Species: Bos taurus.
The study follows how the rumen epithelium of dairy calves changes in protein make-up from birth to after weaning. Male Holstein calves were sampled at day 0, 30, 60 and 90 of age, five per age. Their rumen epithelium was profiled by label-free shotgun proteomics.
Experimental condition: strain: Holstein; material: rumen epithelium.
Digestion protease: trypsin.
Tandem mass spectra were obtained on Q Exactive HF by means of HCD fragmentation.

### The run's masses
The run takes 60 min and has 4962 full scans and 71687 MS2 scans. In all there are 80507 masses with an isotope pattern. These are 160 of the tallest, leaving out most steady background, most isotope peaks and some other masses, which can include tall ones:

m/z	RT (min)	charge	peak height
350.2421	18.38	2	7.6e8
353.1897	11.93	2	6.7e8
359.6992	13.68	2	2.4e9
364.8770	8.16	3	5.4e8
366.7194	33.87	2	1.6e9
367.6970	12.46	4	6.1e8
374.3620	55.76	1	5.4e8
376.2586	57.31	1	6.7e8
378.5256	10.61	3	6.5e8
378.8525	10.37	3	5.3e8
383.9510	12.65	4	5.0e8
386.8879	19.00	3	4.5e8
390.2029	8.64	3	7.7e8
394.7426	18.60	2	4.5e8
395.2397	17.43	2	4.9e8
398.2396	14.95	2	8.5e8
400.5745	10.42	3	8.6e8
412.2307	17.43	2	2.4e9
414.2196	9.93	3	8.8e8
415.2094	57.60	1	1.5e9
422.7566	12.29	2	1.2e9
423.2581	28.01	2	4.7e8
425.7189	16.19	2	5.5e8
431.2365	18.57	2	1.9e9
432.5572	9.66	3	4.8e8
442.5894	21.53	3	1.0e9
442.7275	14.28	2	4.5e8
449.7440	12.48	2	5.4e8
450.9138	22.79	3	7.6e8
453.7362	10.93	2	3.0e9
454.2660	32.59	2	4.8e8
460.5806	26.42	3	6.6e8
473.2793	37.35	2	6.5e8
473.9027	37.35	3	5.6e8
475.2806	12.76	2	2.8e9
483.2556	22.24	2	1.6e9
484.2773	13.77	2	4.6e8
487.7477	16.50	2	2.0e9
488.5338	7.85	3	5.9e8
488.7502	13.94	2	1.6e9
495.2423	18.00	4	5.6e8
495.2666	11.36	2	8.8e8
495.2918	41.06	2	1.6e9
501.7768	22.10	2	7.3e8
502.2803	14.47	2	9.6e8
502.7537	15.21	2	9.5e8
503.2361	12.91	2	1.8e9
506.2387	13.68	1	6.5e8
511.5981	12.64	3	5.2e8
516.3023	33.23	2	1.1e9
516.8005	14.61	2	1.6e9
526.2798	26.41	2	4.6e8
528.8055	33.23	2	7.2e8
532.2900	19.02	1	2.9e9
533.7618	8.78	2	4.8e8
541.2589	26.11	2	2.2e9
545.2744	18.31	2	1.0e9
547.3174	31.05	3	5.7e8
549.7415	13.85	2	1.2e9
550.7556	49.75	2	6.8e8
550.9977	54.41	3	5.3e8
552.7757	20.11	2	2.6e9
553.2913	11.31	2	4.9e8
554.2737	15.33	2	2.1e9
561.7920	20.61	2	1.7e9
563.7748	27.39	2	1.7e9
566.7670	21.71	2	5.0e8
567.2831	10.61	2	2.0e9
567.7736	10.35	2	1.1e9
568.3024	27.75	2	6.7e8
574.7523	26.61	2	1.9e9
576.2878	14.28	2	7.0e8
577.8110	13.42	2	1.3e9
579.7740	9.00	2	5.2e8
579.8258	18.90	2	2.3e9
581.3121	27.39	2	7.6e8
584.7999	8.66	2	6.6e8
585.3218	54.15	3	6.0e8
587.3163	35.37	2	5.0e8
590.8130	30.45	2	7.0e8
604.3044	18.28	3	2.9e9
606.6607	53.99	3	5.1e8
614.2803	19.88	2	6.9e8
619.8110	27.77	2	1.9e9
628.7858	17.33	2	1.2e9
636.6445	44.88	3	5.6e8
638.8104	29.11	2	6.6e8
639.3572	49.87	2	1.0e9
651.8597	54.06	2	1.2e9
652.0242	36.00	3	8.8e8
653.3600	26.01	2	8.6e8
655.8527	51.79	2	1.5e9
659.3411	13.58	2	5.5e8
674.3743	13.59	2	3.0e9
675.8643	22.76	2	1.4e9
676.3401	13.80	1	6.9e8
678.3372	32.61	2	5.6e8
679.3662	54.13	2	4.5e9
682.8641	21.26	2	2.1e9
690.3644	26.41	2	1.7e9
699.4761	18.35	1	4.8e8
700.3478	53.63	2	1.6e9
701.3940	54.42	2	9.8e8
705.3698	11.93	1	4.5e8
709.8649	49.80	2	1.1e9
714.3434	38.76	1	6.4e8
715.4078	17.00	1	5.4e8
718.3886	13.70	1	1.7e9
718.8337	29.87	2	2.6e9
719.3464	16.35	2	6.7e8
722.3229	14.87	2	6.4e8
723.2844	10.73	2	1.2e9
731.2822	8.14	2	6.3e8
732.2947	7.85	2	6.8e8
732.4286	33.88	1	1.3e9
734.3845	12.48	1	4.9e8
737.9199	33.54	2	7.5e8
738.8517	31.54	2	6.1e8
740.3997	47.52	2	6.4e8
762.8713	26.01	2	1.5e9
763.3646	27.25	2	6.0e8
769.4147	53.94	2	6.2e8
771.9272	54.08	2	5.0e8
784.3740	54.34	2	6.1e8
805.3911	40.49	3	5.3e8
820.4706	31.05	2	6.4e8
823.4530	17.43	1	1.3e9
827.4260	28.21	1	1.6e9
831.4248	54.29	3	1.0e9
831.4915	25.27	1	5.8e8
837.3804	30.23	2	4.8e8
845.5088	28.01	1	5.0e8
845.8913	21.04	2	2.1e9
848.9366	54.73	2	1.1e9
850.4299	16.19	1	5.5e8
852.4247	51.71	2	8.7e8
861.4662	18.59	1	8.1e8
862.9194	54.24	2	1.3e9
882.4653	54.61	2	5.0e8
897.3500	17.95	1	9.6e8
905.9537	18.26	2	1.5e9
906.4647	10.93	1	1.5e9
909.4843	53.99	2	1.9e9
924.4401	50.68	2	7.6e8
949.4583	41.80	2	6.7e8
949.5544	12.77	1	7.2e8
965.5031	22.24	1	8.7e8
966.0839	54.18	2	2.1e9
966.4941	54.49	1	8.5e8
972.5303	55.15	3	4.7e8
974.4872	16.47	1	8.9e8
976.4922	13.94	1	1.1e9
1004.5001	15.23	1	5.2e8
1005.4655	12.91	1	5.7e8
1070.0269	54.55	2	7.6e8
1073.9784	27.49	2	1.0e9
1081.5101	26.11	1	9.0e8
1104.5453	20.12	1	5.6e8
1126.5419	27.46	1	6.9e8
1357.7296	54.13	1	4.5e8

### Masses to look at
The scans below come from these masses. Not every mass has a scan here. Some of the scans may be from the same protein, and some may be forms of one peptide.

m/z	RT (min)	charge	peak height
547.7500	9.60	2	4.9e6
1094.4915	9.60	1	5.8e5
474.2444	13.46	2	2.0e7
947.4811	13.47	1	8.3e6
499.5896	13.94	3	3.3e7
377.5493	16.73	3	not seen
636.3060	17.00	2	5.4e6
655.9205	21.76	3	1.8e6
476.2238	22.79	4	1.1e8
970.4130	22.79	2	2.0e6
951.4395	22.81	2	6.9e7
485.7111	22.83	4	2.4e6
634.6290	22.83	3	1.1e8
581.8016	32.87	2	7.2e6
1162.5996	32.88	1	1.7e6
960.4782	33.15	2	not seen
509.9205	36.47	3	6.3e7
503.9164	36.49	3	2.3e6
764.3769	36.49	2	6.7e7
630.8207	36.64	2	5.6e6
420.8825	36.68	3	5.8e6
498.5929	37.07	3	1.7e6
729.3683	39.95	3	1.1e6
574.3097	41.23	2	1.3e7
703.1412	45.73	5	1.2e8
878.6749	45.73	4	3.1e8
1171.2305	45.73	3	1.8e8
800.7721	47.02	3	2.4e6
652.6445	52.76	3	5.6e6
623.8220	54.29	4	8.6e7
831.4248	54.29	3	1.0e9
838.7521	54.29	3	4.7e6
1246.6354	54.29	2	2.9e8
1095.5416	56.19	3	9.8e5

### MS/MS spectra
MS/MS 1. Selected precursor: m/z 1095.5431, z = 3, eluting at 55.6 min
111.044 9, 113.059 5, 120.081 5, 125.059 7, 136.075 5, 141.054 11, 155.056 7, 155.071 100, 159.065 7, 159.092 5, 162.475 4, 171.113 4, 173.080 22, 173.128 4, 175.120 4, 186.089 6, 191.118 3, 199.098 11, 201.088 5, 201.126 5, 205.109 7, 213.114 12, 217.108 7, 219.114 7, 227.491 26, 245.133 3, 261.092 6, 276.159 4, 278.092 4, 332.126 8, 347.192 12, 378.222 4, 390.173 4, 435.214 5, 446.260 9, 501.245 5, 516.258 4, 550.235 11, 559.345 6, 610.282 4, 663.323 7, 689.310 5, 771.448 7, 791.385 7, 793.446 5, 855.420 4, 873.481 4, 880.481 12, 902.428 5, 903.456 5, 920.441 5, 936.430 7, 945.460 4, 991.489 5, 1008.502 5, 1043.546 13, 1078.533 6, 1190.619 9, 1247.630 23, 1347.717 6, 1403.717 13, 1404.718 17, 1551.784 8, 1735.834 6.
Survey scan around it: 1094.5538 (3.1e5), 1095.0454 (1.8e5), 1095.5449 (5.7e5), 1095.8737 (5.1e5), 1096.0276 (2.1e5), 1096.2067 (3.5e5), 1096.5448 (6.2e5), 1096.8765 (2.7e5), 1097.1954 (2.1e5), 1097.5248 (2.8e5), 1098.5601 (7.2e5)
Annotated peaks: y2 +EK (276.159); y3 +A (347.192); y4 +V (446.260); y5 +L (559.345); y7 +AY (793.446); y8 +S (880.481); y9 +Y (1043.546); y10 +F (1190.619); y11 +G (1247.630); y13 +GV (1403.717); b2 +AF (219.114); b5 +MEA (550.235); b6 +L (663.323); b7 +Q (791.385); a2 (191.118); int MEA (332.126); immonium F (120.081); immonium Y (136.075); y13 M+1 (1404.718)
Shortlist:
#1 AFMEALQAGADISMIGQFGVGFYSAYLVAEK: 90%
Source protein: Heat shock protein HSP 90-alpha (HSP90AA1, Q76LV2) (or a close relative)

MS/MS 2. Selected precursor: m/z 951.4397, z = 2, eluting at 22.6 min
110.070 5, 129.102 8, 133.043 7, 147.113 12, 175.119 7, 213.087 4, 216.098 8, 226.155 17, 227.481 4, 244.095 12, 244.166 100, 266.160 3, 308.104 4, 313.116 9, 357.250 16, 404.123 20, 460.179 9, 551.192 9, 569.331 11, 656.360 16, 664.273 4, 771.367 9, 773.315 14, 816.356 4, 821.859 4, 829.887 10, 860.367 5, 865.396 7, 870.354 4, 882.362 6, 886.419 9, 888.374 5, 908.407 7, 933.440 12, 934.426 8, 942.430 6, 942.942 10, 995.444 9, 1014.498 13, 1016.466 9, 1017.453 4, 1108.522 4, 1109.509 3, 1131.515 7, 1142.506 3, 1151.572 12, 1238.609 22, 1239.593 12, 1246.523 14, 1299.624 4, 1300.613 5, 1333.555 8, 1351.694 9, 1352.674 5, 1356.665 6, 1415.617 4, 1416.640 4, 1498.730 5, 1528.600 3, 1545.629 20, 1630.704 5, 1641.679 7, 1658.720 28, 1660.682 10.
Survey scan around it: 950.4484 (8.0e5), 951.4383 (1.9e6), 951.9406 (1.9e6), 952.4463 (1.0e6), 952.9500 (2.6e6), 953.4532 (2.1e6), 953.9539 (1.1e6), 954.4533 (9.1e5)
Annotated peaks: y1 +K (147.113); y2 +P (244.166); y3 +L (357.250); y5 +PD (569.331); y6 +S (656.360); y8 +DD (886.419); y9 +K (1014.498); y10 +H (1151.572); y11 +S (1238.609); y12 +L (1351.694); y13 +F (1498.730); y14++ +C[Carbamidomethyl] (829.887); b2 +NE (244.095); b3 +C[Carbamidomethyl] (404.123); b4 +F (551.192); b5 +L (664.273); b7 +SH (888.374); b8 +K (1016.466); b10 +DD (1246.523); b11 +S (1333.555); b13 +PD (1545.629); b13++ (773.315); b14 +L (1658.720); y1-H2O (129.102); y2-H2O (226.155); b7-H2O (870.354); b13-NH3 (1528.600); b14-NH3 (1641.679); a2 (216.098); precursor-H2O++ (942.430); precursor-NH3++ (942.942); int PD (213.087); int HK (266.160); immonium H (110.070); immonium C(cam) (133.043)
Shortlist:
#1 NEC[Carbamidomethyl]FLSHKDDSPDLPK: 99%
Source protein: Albumin (ALB, P02769)

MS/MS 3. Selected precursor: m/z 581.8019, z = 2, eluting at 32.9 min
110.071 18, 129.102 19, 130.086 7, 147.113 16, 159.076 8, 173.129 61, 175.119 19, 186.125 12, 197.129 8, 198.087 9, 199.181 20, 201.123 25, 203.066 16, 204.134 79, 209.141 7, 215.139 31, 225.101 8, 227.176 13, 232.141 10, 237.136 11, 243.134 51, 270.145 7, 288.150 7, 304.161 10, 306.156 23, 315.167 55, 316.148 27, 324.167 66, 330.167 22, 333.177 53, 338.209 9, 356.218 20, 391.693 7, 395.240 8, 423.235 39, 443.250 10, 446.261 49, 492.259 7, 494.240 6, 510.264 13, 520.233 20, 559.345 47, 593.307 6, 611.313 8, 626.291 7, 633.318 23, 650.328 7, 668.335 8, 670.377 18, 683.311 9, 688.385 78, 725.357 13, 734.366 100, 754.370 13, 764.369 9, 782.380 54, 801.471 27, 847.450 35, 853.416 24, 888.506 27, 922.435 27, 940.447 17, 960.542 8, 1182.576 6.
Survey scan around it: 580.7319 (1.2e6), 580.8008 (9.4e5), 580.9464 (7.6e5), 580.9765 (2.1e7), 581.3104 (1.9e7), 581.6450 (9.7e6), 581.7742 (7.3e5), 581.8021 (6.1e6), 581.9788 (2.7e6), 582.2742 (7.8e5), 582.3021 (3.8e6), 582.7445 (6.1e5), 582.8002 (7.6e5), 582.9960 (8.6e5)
Annotated peaks: y1 +R (175.119); y2 +E (304.161); y4 +SE (520.233); y5 +L (633.318); y6 +T (734.366); y7 +I (847.450); y8 +L (960.542); b2 +SD (203.066); b3 +L (316.148)
Shortlist:
#1 SDLITLSEER: 99%
Source protein: Transmembrane serine protease 11D (TMPRSS11D, F1N205)
Probably co-isolated: VSHVSTGGGASLELLEGK, charge 3, m/z 580.98; its peaks: y1 (147.113); y2 (204.134); b3 (324.167); y3 (333.177); b4 (423.235); y4 (446.261); b5 (510.264); y5 (559.345); b6 (611.313); b7 (668.335); y6 (688.385); b8 (725.357); b9 (782.380); y7 (801.471); b10 (853.416); y8 (888.506); b11 (940.447); b13 (1182.576)

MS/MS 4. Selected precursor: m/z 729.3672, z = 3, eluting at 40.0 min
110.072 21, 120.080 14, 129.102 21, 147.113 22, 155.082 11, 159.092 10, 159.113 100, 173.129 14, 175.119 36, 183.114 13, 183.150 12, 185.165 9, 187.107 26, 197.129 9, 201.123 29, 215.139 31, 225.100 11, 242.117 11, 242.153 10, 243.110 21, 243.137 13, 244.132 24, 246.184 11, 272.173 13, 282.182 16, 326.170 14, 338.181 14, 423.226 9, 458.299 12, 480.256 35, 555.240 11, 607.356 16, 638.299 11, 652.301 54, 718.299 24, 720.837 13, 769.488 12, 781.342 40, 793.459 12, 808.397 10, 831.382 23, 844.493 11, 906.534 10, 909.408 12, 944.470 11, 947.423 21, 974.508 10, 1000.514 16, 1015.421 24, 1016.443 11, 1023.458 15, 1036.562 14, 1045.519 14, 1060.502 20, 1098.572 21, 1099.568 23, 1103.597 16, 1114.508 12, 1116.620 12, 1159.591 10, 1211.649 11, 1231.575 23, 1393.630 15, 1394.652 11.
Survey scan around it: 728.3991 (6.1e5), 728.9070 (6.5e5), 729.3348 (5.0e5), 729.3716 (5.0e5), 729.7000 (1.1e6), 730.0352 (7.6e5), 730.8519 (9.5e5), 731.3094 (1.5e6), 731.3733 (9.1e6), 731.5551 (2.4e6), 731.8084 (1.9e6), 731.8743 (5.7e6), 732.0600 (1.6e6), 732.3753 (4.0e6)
Annotated peaks: y1 +R (175.119); y2 +Y (338.181); y4 +AA (480.256); y6 +GD (652.301); y7 +E (781.342); y8 +Q (909.408); y9 +N (1023.458); y12 +LEQ (1393.630); y18++ (1000.514); b2 +SV (187.107); b3 +G (244.132); b8 (793.459); b9 +L (906.534); a2 (159.113); immonium H (110.072)
Shortlist:
#1 SVGLISHVLEQNQEGDAAYR: 99%
Source protein: AU RNA binding methylglutaconyl-CoA hydratase (AUH, A0AAA9S6Z7)

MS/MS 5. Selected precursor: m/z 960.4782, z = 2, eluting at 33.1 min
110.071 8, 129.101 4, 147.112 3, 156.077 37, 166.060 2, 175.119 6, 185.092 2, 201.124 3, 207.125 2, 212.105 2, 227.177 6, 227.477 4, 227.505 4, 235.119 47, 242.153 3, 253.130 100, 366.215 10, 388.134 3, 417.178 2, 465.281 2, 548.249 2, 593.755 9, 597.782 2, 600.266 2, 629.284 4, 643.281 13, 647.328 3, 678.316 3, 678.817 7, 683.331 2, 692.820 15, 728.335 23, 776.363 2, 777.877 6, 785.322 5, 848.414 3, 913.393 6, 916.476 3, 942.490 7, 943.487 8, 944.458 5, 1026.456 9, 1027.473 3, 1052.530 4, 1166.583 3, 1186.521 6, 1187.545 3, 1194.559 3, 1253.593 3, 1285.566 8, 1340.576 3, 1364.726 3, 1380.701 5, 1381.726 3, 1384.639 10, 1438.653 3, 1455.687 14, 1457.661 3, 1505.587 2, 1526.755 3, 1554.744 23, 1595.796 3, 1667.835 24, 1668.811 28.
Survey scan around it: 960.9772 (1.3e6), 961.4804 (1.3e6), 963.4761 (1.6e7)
Annotated peaks: y1 +H (156.077); y2 +P (253.130); y3 +L (366.215); y4 +V (465.281); b6 (785.322); b7 +Q (913.393); b8 +L (1026.456); b9 +C[Carbamidomethyl] (1186.521); b9++ (593.755); b10 +V (1285.566); b10++ (643.281); b11 +V (1384.639); b11++ (692.820); b12 +A (1455.687); b12++ (728.335); b13 +V (1554.744); b13++ (777.877); b14 +L (1667.835); y2-H2O (235.119); b12-NH3 (1438.653); a13 (1526.755); int QL (242.153); immonium H (110.071)
Shortlist:
#1 KTC[Carbamidomethyl]EEHQLC[Carbamidomethyl]VVAVLPH: 99%
Source protein: Protein disulfide-isomerase A6 (PDIA6, A6QNL5)

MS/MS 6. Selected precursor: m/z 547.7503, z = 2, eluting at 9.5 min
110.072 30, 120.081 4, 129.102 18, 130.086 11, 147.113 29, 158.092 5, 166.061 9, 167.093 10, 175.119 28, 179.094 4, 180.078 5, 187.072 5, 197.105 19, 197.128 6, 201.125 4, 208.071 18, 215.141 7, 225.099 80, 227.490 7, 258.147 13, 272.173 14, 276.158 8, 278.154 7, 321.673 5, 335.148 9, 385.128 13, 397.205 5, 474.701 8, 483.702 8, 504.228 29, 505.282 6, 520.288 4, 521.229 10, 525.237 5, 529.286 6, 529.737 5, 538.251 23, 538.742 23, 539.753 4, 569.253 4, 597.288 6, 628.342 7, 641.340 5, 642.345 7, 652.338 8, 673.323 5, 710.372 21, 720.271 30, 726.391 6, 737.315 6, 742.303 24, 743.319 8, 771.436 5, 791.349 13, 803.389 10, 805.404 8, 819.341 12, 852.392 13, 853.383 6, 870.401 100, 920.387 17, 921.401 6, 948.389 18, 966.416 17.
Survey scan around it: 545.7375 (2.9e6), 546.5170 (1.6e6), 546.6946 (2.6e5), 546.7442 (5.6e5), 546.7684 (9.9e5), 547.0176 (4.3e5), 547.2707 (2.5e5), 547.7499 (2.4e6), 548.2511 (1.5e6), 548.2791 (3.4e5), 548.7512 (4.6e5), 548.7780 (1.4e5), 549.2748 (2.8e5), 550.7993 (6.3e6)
Annotated peaks: y1 +K (147.113); y2 +E (276.158); y5 +AE[Cation:Na]V (597.288); y6 +I (710.372); y7 +C[Carbamidomethyl] (870.401); y8++ +H (504.228); b2 +SH (225.099); b3 +C[Carbamidomethyl] (385.128); b5 +IA (569.253); b6 +E[Cation:Na] (720.271); b7 +V (819.341); b8 +E (948.389); b8++ (474.701); y1-H2O (129.102); y1-NH3 (130.086); y2-H2O (258.147); y7-H2O (852.392); y7-NH3 (853.383); a2 (197.105); a7 (791.349); precursor-H2O++ (538.742); immonium H (110.072)
Shortlist:
#1 SHC[Carbamidomethyl]IAEVEK plus a sodium ion in place of a proton (+21.982 Da), site not determined: 90%
Source protein: Albumin (ALB, P02769)

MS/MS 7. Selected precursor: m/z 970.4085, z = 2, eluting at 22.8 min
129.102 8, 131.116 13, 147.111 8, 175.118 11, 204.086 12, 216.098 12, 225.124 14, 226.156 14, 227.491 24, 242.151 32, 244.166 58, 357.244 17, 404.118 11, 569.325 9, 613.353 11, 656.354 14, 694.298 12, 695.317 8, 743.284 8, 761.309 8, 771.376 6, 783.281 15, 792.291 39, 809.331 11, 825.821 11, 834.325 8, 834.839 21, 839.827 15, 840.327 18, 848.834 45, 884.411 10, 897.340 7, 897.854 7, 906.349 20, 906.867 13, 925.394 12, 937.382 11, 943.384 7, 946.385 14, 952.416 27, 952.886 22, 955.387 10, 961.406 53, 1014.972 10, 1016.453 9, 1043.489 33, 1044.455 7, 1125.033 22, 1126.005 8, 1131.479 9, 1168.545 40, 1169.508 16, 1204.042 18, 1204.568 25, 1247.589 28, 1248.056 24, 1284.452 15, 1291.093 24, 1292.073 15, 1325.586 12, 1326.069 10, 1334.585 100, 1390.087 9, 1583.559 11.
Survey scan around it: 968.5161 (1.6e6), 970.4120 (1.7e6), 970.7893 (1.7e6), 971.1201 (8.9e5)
Relative to scan 2, the neutral mass is about 37.94 Da heavier. The peaks in common include that scan's b3, b8, y1, y2, y3, y5 and y6. Shifted by that mass, divided by the ion's charge: scan 2's b10 to 1284.452, b13 to 1583.559, b13++ to 792.291.
Annotated peaks: y1 +K (147.111); y2 +P (244.166); y3 +L (357.244); y5 +PD (569.325); y6 +S (656.354); y7 +D[Cation:Ca] (809.331); y12++ (695.317); b3 +NEC[Carbamidomethyl] (404.118); b8 (1016.453); b9 +D (1131.479); b10 +D[Cation:Ca] (1284.452); b13 +SPD (1583.559); b13++ (792.291); b14++ +L (848.834); b15++ +P (897.340); y1-H2O (129.102); y8-H2O (906.349); b13-H2O++ (783.281); b14-H2O++ (839.827); b14-NH3++ (840.327); a2 (216.098); precursor-H2O++ (961.406)
Shortlist:
#1 NEC[Carbamidomethyl]FLSHKDDSPDLPK plus a calcium ion in place of two protons (+37.947 Da), site not determined: 90%
Source protein: Albumin (ALB, P02769)

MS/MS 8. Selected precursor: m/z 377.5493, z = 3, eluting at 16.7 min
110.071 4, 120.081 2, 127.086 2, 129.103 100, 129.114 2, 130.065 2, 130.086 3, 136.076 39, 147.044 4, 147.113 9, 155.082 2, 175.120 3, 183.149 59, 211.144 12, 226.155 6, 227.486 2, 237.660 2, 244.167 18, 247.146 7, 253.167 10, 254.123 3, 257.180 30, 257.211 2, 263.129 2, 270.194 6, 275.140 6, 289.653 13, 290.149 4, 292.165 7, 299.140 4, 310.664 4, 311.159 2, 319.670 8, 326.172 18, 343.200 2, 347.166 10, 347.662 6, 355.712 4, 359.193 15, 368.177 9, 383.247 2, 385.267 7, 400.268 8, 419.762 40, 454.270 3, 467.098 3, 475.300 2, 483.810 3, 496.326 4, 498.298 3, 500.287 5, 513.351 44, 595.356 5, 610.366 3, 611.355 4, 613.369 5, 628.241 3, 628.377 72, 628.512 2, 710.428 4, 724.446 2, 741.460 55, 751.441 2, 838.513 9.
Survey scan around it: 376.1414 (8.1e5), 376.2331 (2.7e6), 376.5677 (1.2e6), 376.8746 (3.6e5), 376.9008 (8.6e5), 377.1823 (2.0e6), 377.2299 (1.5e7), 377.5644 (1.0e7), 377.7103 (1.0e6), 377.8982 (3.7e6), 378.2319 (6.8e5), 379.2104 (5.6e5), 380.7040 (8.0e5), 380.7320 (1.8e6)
Annotated peaks: y1 +K (147.113); y2 +P (244.167); y3 +R (400.268); y4 +L (513.351); y4++ (257.180); y5 +D (628.377); y6 +L (741.460); y7 +P (838.513); y7++ (419.762); y1-H2O (129.103); y1-NH3 (130.086); y2-H2O (226.155); y3-NH3 (383.247); y4-NH3 (496.326); y5-H2O (610.366); y5-NH3 (611.355); y6-NH3 (724.446); int PL-CO (183.149); int PL (211.144); int LR (270.194); int PLD (326.172); int PLDLR (595.356); immonium R (129.114); immonium Y (136.076)
Shortlist:
#1 YEPLDLRPK: 90%
Source protein: a variant or close relative of Large ribosomal subunit protein uL29 (RPL35, Q3MHM7)

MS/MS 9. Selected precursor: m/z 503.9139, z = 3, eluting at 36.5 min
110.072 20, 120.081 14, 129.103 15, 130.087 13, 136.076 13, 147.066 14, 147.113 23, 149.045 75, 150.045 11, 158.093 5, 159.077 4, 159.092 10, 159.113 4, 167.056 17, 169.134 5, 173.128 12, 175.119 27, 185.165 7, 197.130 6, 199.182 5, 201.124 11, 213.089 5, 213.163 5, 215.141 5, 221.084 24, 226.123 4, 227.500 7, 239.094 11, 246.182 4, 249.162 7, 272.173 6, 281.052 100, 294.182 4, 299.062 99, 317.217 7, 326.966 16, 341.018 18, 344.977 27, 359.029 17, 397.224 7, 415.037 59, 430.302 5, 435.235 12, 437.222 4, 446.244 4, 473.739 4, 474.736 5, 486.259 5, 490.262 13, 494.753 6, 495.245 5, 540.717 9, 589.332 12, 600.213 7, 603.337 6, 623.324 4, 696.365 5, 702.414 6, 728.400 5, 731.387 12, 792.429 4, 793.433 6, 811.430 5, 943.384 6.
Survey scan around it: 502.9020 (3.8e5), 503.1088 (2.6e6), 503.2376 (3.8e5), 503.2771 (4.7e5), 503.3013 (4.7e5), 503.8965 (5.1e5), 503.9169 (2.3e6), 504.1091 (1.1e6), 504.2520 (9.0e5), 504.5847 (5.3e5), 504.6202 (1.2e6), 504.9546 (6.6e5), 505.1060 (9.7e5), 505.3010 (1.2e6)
Annotated peaks: y1 +K (147.113); y2 +V (246.182); y3 +A (317.217); y3++ (159.113); y4 +L (430.302); y7 +EDH (811.430); b2 +SL (201.124); b8 (943.384); b9++ +H (540.717); y1-H2O (129.103); y1-NH3 (130.087); a2 (173.128); immonium H (110.072); immonium W (159.092)
Shortlist:
#1 SLT[Dehydrated]NDWEDHLAVK: 35%
#2 SLTND[Dehydrated]WEDHLAVK: 25%
#3 SLTNDWED[Dehydrated]HLAVK: 5%
#4 SLTNDWE[Dehydrated]DHLAVK: 5%
The fragments leave the site open.
Source protein: Heat shock protein HSP 90-alpha (HSP90AA1, Q76LV2) (or a close relative), if the peptide is right

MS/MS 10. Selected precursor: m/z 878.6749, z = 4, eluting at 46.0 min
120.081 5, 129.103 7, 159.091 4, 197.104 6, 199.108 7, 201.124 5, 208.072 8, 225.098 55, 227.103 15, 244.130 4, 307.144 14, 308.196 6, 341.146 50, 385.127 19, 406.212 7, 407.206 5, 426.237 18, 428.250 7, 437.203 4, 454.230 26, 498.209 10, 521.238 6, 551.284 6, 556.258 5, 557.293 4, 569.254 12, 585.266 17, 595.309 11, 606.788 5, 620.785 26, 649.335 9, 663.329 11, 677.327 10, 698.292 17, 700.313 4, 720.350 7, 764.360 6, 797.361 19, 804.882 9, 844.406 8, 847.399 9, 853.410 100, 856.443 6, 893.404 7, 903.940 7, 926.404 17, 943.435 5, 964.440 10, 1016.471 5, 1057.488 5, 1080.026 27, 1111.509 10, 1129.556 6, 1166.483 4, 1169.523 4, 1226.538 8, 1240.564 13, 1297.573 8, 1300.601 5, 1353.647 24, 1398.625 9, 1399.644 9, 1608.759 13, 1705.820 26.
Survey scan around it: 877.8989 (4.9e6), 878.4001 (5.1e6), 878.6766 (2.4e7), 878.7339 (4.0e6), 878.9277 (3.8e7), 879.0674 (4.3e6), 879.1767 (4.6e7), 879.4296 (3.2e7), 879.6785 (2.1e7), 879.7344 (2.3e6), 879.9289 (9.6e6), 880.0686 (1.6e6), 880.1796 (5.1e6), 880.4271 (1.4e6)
Compared with scan 6, the neutral mass is about 2417.18 Da heavier. Recurring here: scan 6's b2, b3 and b5.
Annotated peaks: y2 +C[Carbamidomethyl]K (307.144); y3 +V (406.212); y4 +D (521.238); y5 +K (649.335); y6 +D (764.360); y7 +E (893.404); y8 +A (964.440); y9 +F (1111.509); y9++ (556.258); y10 +D (1226.538); y11 +A (1297.573); y12 +T (1398.625); y14 +PL (1608.759); y14++ (804.882); y15 +P (1705.820); y15++ (853.410); y19++ (1080.026); y19+++ (720.350); b2 +SH (225.098); b3 +C[Carbamidomethyl] (385.127); b4 +I (498.209); b5 +A (569.254); b6 +E (698.292); b7 +V (797.361); b8 +E (926.404); b10 +KD (1169.523); b10++ (585.266); b11 +A (1240.564); b11++ (620.785); b12 +I (1353.647); b12++ (677.327); b15++ +PEN (847.399); b16++ +L (903.940); y1-H2O (129.103); y15-H2O++ (844.406); a2 (197.104); int PE-CO (199.108); int PE (227.103); int KD (244.130); int LPP (308.196); int PEN (341.146); int KDAI (428.250); int IPEN (454.230); int PENLP (551.284); int PPLTAD (595.309); immonium F (120.081)
Shortlist:
#1 SHC[Carbamidomethyl]IAEVEKDAIPENLPPLTADFAEDKDVC[Carbamidomethyl]K: 99%
Source protein: Albumin (ALB, P02769)

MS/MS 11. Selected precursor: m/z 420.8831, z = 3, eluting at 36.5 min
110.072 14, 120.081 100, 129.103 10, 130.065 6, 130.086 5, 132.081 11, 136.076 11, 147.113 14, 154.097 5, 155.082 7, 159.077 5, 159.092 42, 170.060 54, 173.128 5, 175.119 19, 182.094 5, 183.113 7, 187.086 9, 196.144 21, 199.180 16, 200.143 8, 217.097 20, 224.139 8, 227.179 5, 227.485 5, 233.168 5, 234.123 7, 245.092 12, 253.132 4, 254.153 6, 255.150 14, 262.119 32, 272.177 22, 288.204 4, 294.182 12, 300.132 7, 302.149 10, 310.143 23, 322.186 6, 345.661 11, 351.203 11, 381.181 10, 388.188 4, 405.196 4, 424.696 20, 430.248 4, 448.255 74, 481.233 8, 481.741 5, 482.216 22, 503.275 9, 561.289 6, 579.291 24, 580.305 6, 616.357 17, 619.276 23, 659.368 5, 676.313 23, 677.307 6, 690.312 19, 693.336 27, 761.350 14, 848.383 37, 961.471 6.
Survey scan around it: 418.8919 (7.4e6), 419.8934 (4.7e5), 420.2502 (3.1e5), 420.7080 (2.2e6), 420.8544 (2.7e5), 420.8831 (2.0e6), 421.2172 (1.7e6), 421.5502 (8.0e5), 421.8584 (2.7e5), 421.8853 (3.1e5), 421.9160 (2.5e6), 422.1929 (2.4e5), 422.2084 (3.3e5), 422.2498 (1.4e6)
Annotated peaks: y1 +R (175.119); y2 +F (322.186); y3 +C[Carbamidomethyl] (482.216); y4 +H (619.276); y4++ (310.143); y5 +A (690.312); y5++ (345.661); y6 +A (761.350); y6++ (381.181); y7 +S (848.383); y7++ (424.696); y8 +L (961.471); y8++ (481.233); a2 (272.177); int SA (159.077); immonium H (110.072); immonium F (120.081); immonium W (159.092)
Shortlist:
#1 WILSAAHC[Carbamidomethyl]FR: 99%
Source protein: Transmembrane serine protease 11D (TMPRSS11D, F1N205)

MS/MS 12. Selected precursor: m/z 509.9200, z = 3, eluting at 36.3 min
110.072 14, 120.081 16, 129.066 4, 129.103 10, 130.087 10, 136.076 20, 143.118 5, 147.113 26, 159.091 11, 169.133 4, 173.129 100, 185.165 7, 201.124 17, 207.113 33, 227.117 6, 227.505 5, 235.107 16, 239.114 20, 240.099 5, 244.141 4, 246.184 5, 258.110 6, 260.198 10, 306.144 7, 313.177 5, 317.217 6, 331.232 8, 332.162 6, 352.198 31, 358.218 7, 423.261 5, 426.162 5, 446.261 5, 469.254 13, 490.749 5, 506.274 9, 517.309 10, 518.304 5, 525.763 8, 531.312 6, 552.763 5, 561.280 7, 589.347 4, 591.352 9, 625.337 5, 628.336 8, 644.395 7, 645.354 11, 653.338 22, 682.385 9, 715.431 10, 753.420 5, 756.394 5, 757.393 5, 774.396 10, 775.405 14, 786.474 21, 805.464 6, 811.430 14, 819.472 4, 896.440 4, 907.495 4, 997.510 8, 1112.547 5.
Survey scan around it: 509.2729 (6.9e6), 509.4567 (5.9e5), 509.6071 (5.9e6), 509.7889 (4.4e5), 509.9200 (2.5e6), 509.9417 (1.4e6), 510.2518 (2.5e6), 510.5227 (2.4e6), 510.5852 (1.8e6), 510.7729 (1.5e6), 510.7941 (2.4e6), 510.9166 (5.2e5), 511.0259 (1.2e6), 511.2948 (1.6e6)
Annotated peaks: y1 +K (147.113); y2 +V (246.184); y3 +A (317.217); y6 +DHL (682.385); y7 +E (811.430); y8 +W (997.510); y9 +D (1112.547); b2 +SL (201.124); y1-H2O (129.103); y1-NH3 (130.087); y8-NH3++ (490.749); a2 (173.129); immonium H (110.072); immonium W (159.091)
Shortlist:
#1 SLTNDWEDHLAVK: 99%
Source protein: Heat shock protein HSP 90-alpha (HSP90AA1, Q76LV2) (or a close relative)
Probably co-isolated: THLPGFVEQADALK, charge 3, m/z 509.27; its peaks: b2 (239.114); y2 (260.198); y3 (331.232); b3 (352.198); y4 (446.261); b5 (506.274); y6 (645.354); b6 (653.338); y7 (774.396)

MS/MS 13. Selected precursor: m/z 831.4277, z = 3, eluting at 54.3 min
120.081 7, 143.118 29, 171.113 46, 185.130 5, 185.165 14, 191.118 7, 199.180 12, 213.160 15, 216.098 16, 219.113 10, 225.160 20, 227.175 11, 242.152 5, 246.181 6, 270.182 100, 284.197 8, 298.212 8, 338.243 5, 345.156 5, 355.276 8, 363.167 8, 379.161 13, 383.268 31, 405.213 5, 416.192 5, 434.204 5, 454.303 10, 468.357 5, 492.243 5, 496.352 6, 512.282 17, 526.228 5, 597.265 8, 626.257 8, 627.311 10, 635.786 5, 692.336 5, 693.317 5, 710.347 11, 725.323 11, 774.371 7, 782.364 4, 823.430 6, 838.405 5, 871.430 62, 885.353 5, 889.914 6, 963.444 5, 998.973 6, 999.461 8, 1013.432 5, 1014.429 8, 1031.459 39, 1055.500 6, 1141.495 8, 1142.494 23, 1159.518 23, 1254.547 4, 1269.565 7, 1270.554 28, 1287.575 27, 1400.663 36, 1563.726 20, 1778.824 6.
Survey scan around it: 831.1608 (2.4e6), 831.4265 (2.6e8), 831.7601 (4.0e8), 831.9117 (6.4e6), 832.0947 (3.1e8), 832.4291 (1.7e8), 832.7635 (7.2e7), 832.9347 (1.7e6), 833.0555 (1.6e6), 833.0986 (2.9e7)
Annotated peaks: y2 +VK (246.181); y4 +EH (512.282); y5 +D (627.311); y6 +F (774.371); y7 +P (871.430); y8 +C[Carbamidomethyl] (1031.459); y9 +Q (1159.518); y10 +Q (1287.575); y11 +L (1400.663); y12 +Y (1563.726); y12++ (782.364); y14 +SQ (1778.824); y14++ (889.914); y15++ +F (963.444); y16++ +A (998.973); y17++ +I (1055.500); b2 +GL (171.113); b3 +V (270.182); b4 +L (383.268); b5 +I (496.352); y8-NH3 (1014.429); y9-H2O (1141.495); y9-NH3 (1142.494); y10-H2O (1269.565); y10-NH3 (1270.554); y10-NH3++ (635.786); a2 (143.118); a5 (468.357); int IA (185.130); int LV-CO (185.165); int AF-CO (191.118); int LI-CO (199.180); int LV (213.160); int SQ (216.098); int AF (219.113); int LI (227.175); int LQ (242.152); int LIA (298.212); int FSQ-H2O (345.156); int FSQ (363.167); int SQY (379.161); int QYL (405.213); int AFSQ (434.204); int SQYL (492.243); int FSQY (526.228); int PFDEH (626.257); int PFDEHV (725.323); immonium F (120.081)
Shortlist:
#1 GLVLIAFSQYLQQC[Carbamidomethyl]PFDEHVK: 99%
Source protein: Albumin (ALB, P02769)

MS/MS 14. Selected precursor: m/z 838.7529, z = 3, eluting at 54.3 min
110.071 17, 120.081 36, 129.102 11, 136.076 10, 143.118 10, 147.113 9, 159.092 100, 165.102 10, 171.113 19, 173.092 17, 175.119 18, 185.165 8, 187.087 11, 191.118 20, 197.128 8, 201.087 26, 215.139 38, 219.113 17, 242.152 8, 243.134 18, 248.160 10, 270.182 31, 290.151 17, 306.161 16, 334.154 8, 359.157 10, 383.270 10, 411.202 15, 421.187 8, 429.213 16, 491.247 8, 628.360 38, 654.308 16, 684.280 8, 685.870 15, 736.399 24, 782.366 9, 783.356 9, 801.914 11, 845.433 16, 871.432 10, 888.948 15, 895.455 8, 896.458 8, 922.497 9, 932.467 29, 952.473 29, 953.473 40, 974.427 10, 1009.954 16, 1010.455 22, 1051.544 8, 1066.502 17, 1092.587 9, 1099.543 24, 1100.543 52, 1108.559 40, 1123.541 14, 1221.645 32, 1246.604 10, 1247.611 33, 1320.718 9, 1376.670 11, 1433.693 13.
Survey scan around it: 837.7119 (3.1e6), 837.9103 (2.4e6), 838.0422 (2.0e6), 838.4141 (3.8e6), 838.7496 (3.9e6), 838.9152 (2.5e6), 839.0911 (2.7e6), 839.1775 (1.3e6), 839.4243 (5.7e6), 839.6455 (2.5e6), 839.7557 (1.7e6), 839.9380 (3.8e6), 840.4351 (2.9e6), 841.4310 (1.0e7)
Annotated peaks: none made
Shortlist: unassigned

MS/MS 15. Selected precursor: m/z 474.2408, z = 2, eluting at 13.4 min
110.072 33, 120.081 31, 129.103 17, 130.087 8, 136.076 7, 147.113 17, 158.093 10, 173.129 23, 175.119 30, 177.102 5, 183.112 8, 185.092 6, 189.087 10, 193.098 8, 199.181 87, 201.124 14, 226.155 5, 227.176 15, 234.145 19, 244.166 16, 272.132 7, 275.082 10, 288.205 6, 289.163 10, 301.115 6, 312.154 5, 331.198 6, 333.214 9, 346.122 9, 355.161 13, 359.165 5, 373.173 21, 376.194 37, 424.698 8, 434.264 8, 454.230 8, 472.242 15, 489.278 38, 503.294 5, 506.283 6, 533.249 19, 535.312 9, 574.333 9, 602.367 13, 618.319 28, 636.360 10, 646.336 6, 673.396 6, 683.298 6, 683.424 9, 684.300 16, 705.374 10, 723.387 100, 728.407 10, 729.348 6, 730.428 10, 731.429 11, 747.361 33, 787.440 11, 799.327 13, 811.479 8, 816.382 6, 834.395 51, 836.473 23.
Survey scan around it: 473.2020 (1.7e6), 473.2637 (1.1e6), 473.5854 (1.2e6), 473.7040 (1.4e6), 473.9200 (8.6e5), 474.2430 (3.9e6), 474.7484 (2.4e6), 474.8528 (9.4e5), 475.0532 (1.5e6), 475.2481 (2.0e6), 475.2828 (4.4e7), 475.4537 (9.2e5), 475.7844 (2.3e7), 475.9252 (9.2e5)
Annotated peaks: y1 +R (175.119); y3 +GG (289.163); y4 +S (376.194); y5 +L (489.278); y6 +E (618.319); y7 +E (747.361); y8 +S (834.395); b2 +LS (201.124); y1-NH3 (158.093); y3-NH3 (272.132); y4-NH3 (359.165); y7-H2O (729.348); y8-H2O (816.382); b2-H2O (183.112); b3-H2O (312.154); a2 (173.129); int SEE (346.122)
Shortlist:
#1 LSEELSGGR: 90%
Source protein: Actin-related protein 3 (ACTR3, P61157)

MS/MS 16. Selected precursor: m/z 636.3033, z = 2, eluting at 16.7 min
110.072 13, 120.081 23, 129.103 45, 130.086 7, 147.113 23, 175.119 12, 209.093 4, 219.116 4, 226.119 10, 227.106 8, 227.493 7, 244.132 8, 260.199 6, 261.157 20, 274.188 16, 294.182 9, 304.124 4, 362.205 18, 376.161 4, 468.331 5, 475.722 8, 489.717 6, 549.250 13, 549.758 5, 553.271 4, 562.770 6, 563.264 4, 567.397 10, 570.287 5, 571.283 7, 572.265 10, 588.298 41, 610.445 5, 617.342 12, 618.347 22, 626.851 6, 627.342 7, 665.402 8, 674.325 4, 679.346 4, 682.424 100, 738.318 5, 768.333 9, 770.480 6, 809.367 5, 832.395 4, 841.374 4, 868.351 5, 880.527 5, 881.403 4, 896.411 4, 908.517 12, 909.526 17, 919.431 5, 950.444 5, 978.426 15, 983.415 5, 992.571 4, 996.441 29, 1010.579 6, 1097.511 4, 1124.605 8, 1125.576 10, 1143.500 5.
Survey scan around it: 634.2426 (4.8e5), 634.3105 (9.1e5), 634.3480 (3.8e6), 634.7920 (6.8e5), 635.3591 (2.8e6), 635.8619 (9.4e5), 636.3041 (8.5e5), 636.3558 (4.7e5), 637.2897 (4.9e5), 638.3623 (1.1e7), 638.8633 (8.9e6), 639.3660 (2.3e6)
Annotated peaks: y1 +K (147.113); y2 +F (294.182); y6 (768.333); y7 +L (881.403); y8 +D (996.441); y9++ +K (562.770); b7 (841.374); b8 +H (978.426); b8++ (489.717); y1-H2O (129.103); y1-NH3 (130.086); y6-NH3++ (376.161); immonium H (110.072); immonium F (120.081)
Shortlist:
#1 FKDLGEEHFK with a sodium ion in place of a proton (+21.982 Da) (unlocalised): 90%
Source protein: Albumin (ALB, P02769)

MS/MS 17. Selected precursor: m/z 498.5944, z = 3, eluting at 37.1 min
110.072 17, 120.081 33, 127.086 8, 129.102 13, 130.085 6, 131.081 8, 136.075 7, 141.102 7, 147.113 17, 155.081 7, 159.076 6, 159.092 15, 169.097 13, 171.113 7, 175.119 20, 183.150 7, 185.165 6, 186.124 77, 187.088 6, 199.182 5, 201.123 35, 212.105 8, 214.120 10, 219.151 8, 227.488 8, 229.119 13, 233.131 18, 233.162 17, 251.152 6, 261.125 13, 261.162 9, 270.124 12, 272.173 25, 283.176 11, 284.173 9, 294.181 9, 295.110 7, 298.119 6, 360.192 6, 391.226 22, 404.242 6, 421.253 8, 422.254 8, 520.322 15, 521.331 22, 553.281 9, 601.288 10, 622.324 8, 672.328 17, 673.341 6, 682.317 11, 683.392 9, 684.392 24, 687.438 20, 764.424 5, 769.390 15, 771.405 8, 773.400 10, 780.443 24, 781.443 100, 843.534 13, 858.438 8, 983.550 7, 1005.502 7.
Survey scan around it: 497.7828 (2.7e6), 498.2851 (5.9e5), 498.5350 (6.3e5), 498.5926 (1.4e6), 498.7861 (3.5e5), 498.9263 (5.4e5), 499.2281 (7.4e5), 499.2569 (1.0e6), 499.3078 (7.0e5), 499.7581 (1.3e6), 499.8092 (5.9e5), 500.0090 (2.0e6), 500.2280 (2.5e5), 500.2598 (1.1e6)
Annotated peaks: y1 +K (147.113); y2 +H (284.173); y5 +SET (601.288); y6 +A (672.328); y7 +V (771.405); y8 +S (858.438); y9 +F (1005.502); b2 +IF (261.162); y1-H2O (129.102); y1-NH3 (130.085); y12-NH3++ (682.317); a2 (233.162); immonium H (110.072); immonium F (120.081)
Shortlist:
#1 IFVEFSVASETHK: 99%
Source protein: Poly(U)-binding-splicing factor PUF60 (PUF60, Q2HJG2)

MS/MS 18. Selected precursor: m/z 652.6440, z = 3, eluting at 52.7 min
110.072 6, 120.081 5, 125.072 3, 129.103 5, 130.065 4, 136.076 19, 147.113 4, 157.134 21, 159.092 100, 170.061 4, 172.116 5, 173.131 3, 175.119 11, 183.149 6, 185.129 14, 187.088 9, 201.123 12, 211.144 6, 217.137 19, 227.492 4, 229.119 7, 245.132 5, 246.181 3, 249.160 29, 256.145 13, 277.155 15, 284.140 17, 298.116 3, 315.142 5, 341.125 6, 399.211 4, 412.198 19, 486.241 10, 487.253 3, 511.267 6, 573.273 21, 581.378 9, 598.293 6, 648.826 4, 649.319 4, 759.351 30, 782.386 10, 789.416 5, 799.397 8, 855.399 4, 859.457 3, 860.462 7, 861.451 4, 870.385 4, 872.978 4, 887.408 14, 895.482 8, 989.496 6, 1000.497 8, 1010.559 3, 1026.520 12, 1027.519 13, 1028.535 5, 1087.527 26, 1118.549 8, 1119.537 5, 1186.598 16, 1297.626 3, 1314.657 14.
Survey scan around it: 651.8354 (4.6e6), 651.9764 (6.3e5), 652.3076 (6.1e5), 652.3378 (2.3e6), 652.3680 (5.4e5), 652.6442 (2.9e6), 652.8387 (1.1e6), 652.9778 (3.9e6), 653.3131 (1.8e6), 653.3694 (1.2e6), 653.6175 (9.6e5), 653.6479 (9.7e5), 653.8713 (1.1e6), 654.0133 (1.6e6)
Annotated peaks: y1 +R (175.119); y3 +SH (399.211); y4 +S (486.241); y5 +S (573.273); y6 +W (759.351); y7 +Q (887.408); y8 +L (1000.497); y9 +S (1087.527); y10 +V (1186.598); y11 +Q (1314.657); y13++ +PW (799.397); y7-NH3 (870.385); y11-NH3 (1297.626); y11-H2O++ (648.826); y11-NH3++ (649.319); b3-H2O (341.125); int SL (201.123); int WP-CO (256.145); int WP (284.140); int PWQ (412.198); int PWQV (511.267); immonium H (110.072); immonium W (159.092)
Shortlist:
#1 GDWPWQVSLQWSSSHR: 99%
Source protein: Transmembrane serine protease 11D (TMPRSS11D, F1N205)

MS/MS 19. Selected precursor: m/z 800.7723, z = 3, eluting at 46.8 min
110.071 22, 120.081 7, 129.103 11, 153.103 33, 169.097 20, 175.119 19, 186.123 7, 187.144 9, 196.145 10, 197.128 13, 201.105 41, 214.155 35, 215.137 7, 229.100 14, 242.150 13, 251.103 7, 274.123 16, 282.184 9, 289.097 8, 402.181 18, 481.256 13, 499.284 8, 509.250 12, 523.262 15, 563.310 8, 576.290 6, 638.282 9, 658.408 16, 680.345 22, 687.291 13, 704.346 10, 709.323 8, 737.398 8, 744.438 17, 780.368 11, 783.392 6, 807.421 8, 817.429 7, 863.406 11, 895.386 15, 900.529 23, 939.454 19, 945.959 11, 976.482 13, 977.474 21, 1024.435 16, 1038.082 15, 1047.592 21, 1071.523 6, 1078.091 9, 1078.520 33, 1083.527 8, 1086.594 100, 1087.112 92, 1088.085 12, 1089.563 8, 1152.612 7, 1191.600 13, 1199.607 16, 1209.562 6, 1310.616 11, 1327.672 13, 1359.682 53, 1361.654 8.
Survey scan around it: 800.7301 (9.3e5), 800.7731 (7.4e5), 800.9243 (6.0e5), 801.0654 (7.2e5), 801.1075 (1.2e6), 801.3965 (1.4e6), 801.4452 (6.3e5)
Annotated peaks: y1 +R (175.119); y6 (744.438); y8 +GV (900.529); y9 +F (1047.592); y18++ (1038.082); b2 +PM (229.100); y19-NH3++ (1078.091); a2 (201.105); int PPRPPL (658.408); immonium F (120.081)
Shortlist:
#1 PMPPRPPLPNQQFGVSLQQLR: 90%
Source protein: Rho GTPase activating protein 1 (ARHGAP1, F6RWK1)

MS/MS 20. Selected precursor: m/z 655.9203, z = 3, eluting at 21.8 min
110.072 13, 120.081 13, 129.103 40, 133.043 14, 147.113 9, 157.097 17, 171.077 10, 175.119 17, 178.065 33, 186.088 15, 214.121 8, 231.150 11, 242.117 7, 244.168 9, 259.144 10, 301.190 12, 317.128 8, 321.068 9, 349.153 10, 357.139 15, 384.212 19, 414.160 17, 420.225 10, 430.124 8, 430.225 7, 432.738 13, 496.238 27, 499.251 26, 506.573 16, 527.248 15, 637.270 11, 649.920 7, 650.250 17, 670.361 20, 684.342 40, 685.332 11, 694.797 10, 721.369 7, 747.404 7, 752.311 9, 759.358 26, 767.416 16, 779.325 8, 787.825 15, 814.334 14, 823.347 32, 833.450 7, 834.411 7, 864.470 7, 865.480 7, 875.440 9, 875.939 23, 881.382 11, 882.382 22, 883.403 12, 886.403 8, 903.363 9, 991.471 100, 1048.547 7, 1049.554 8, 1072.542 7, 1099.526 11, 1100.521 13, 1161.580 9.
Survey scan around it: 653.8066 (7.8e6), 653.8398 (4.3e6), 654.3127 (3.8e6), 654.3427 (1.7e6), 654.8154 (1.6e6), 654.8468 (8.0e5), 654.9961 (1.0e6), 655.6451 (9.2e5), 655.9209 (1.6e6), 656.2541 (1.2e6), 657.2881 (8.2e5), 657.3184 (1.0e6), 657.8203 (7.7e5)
Annotated peaks: y1 +K (147.113); y2 +P (244.168); y3 +G (301.190); y4 +E (430.225); y7 +FAV (747.404); y12++ (694.797); y13++ +D (752.311); y14++ +A (787.825); y15++ +A (823.347); y16++ +C[Carbamidomethyl] (903.363); b2 +C[Carbamidomethyl]C[Carbamidomethyl] (321.068); y1-H2O (129.103); y14-NH3++ (779.325); y15-H2O++ (814.334); a1 (133.043); precursor-H2O+++ (649.920); precursor-NH3+++ (650.250); immonium F (120.081)
Shortlist:
#1 C[Carbamidomethyl]C[Carbamidomethyl]AADDKEAC[Carbamidomethyl]FAVEGPK and a calcium ion in place of two protons (+37.947 Da), position not fixed by the fragments: 90%
Source protein: Albumin (ALB, P02769)

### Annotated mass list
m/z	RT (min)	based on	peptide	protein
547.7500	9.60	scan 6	SHC[Carbamidomethyl]IAEVEK with a sodium ion in place of a proton (+21.982 Da); the site is not settled	ALB
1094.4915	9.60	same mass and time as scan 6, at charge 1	SHC[Carbamidomethyl]IAEVEK with a sodium ion in place of a proton (+21.982 Da); the site is not settled	ALB
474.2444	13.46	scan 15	LSEELSGGR	ACTR3
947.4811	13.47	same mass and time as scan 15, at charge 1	LSEELSGGR	ACTR3
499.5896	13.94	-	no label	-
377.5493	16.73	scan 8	YEPLDLRPK	a variant or close relative of RPL35
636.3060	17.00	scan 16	FKDLGEEHFK plus a sodium ion in place of a proton (+21.982 Da), site not determined	ALB
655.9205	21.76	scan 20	C[Carbamidomethyl]C[Carbamidomethyl]AADDKEAC[Carbamidomethyl]FAVEGPK plus a calcium ion in place of two protons (+37.947 Da), site not determined	ALB
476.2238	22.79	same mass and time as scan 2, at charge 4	NEC[Carbamidomethyl]FLSHKDDSPDLPK	ALB
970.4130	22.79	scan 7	NEC[Carbamidomethyl]FLSHKDDSPDLPK with a calcium ion in place of two protons (+37.947 Da) (unlocalised)	ALB
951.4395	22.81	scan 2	NEC[Carbamidomethyl]FLSHKDDSPDLPK	ALB
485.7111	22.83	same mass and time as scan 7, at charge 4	NEC[Carbamidomethyl]FLSHKDDSPDLPK with a calcium ion in place of two protons (+37.947 Da); the site is not settled	ALB
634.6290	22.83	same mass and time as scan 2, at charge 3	NEC[Carbamidomethyl]FLSHKDDSPDLPK	ALB
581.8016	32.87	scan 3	SDLITLSEER	TMPRSS11D
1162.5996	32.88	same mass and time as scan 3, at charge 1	SDLITLSEER	TMPRSS11D
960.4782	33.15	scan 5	KTC[Carbamidomethyl]EEHQLC[Carbamidomethyl]VVAVLPH	PDIA6
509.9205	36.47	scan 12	SLTNDWEDHLAVK	HSP90AA1 (or a close relative)
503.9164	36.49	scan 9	SLT[Dehydrated]NDWEDHLAVK (only a guess)	HSP90AA1 (or a close relative), if the peptide is right
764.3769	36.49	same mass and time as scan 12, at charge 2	SLTNDWEDHLAVK	HSP90AA1 (or a close relative)
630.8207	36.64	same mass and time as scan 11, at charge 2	WILSAAHC[Carbamidomethyl]FR	TMPRSS11D
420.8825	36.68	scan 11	WILSAAHC[Carbamidomethyl]FR	TMPRSS11D
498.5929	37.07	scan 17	IFVEFSVASETHK	PUF60
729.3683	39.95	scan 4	SVGLISHVLEQNQEGDAAYR	AUH
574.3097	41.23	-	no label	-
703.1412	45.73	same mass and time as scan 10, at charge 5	SHC[Carbamidomethyl]IAEVEKDAIPENLPPLTADFAEDKDVC[Carbamidomethyl]K	ALB
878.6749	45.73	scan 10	SHC[Carbamidomethyl]IAEVEKDAIPENLPPLTADFAEDKDVC[Carbamidomethyl]K	ALB
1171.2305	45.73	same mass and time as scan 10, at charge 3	SHC[Carbamidomethyl]IAEVEKDAIPENLPPLTADFAEDKDVC[Carbamidomethyl]K	ALB
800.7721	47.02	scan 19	PMPPRPPLPNQQFGVSLQQLR	ARHGAP1
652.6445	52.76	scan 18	GDWPWQVSLQWSSSHR	TMPRSS11D
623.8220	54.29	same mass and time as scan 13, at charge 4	GLVLIAFSQYLQQC[Carbamidomethyl]PFDEHVK	ALB
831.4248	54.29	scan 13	GLVLIAFSQYLQQC[Carbamidomethyl]PFDEHVK	ALB
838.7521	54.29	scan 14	no label	-
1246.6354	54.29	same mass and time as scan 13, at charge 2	GLVLIAFSQYLQQC[Carbamidomethyl]PFDEHVK	ALB
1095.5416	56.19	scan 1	AFMEALQAGADISMIGQFGVGFYSAYLVAEK	HSP90AA1 (or a close relative)

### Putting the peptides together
- Scans 1 and 12: 2 peptides of Heat shock protein HSP 90-alpha (HSP90AA1, Q76LV2). These scans cover residues 117-147 and 316-328 of its 733 residues. Each could also come from a close relative. Scan 9 may belong here too.
- Scans 2, 6, 7, 10, 13, 16 and 20: 6 peptides of Albumin (ALB, P02769). These scans cover residues 35-65, 123-138, 310-340 and 581-597 of its 607 residues.
- Scans 3, 11 and 18: 3 peptides of Transmembrane serine protease 11D (TMPRSS11D, F1N205). These scans cover residues 176-185, 195-210 and 220-229 of its 443 residues.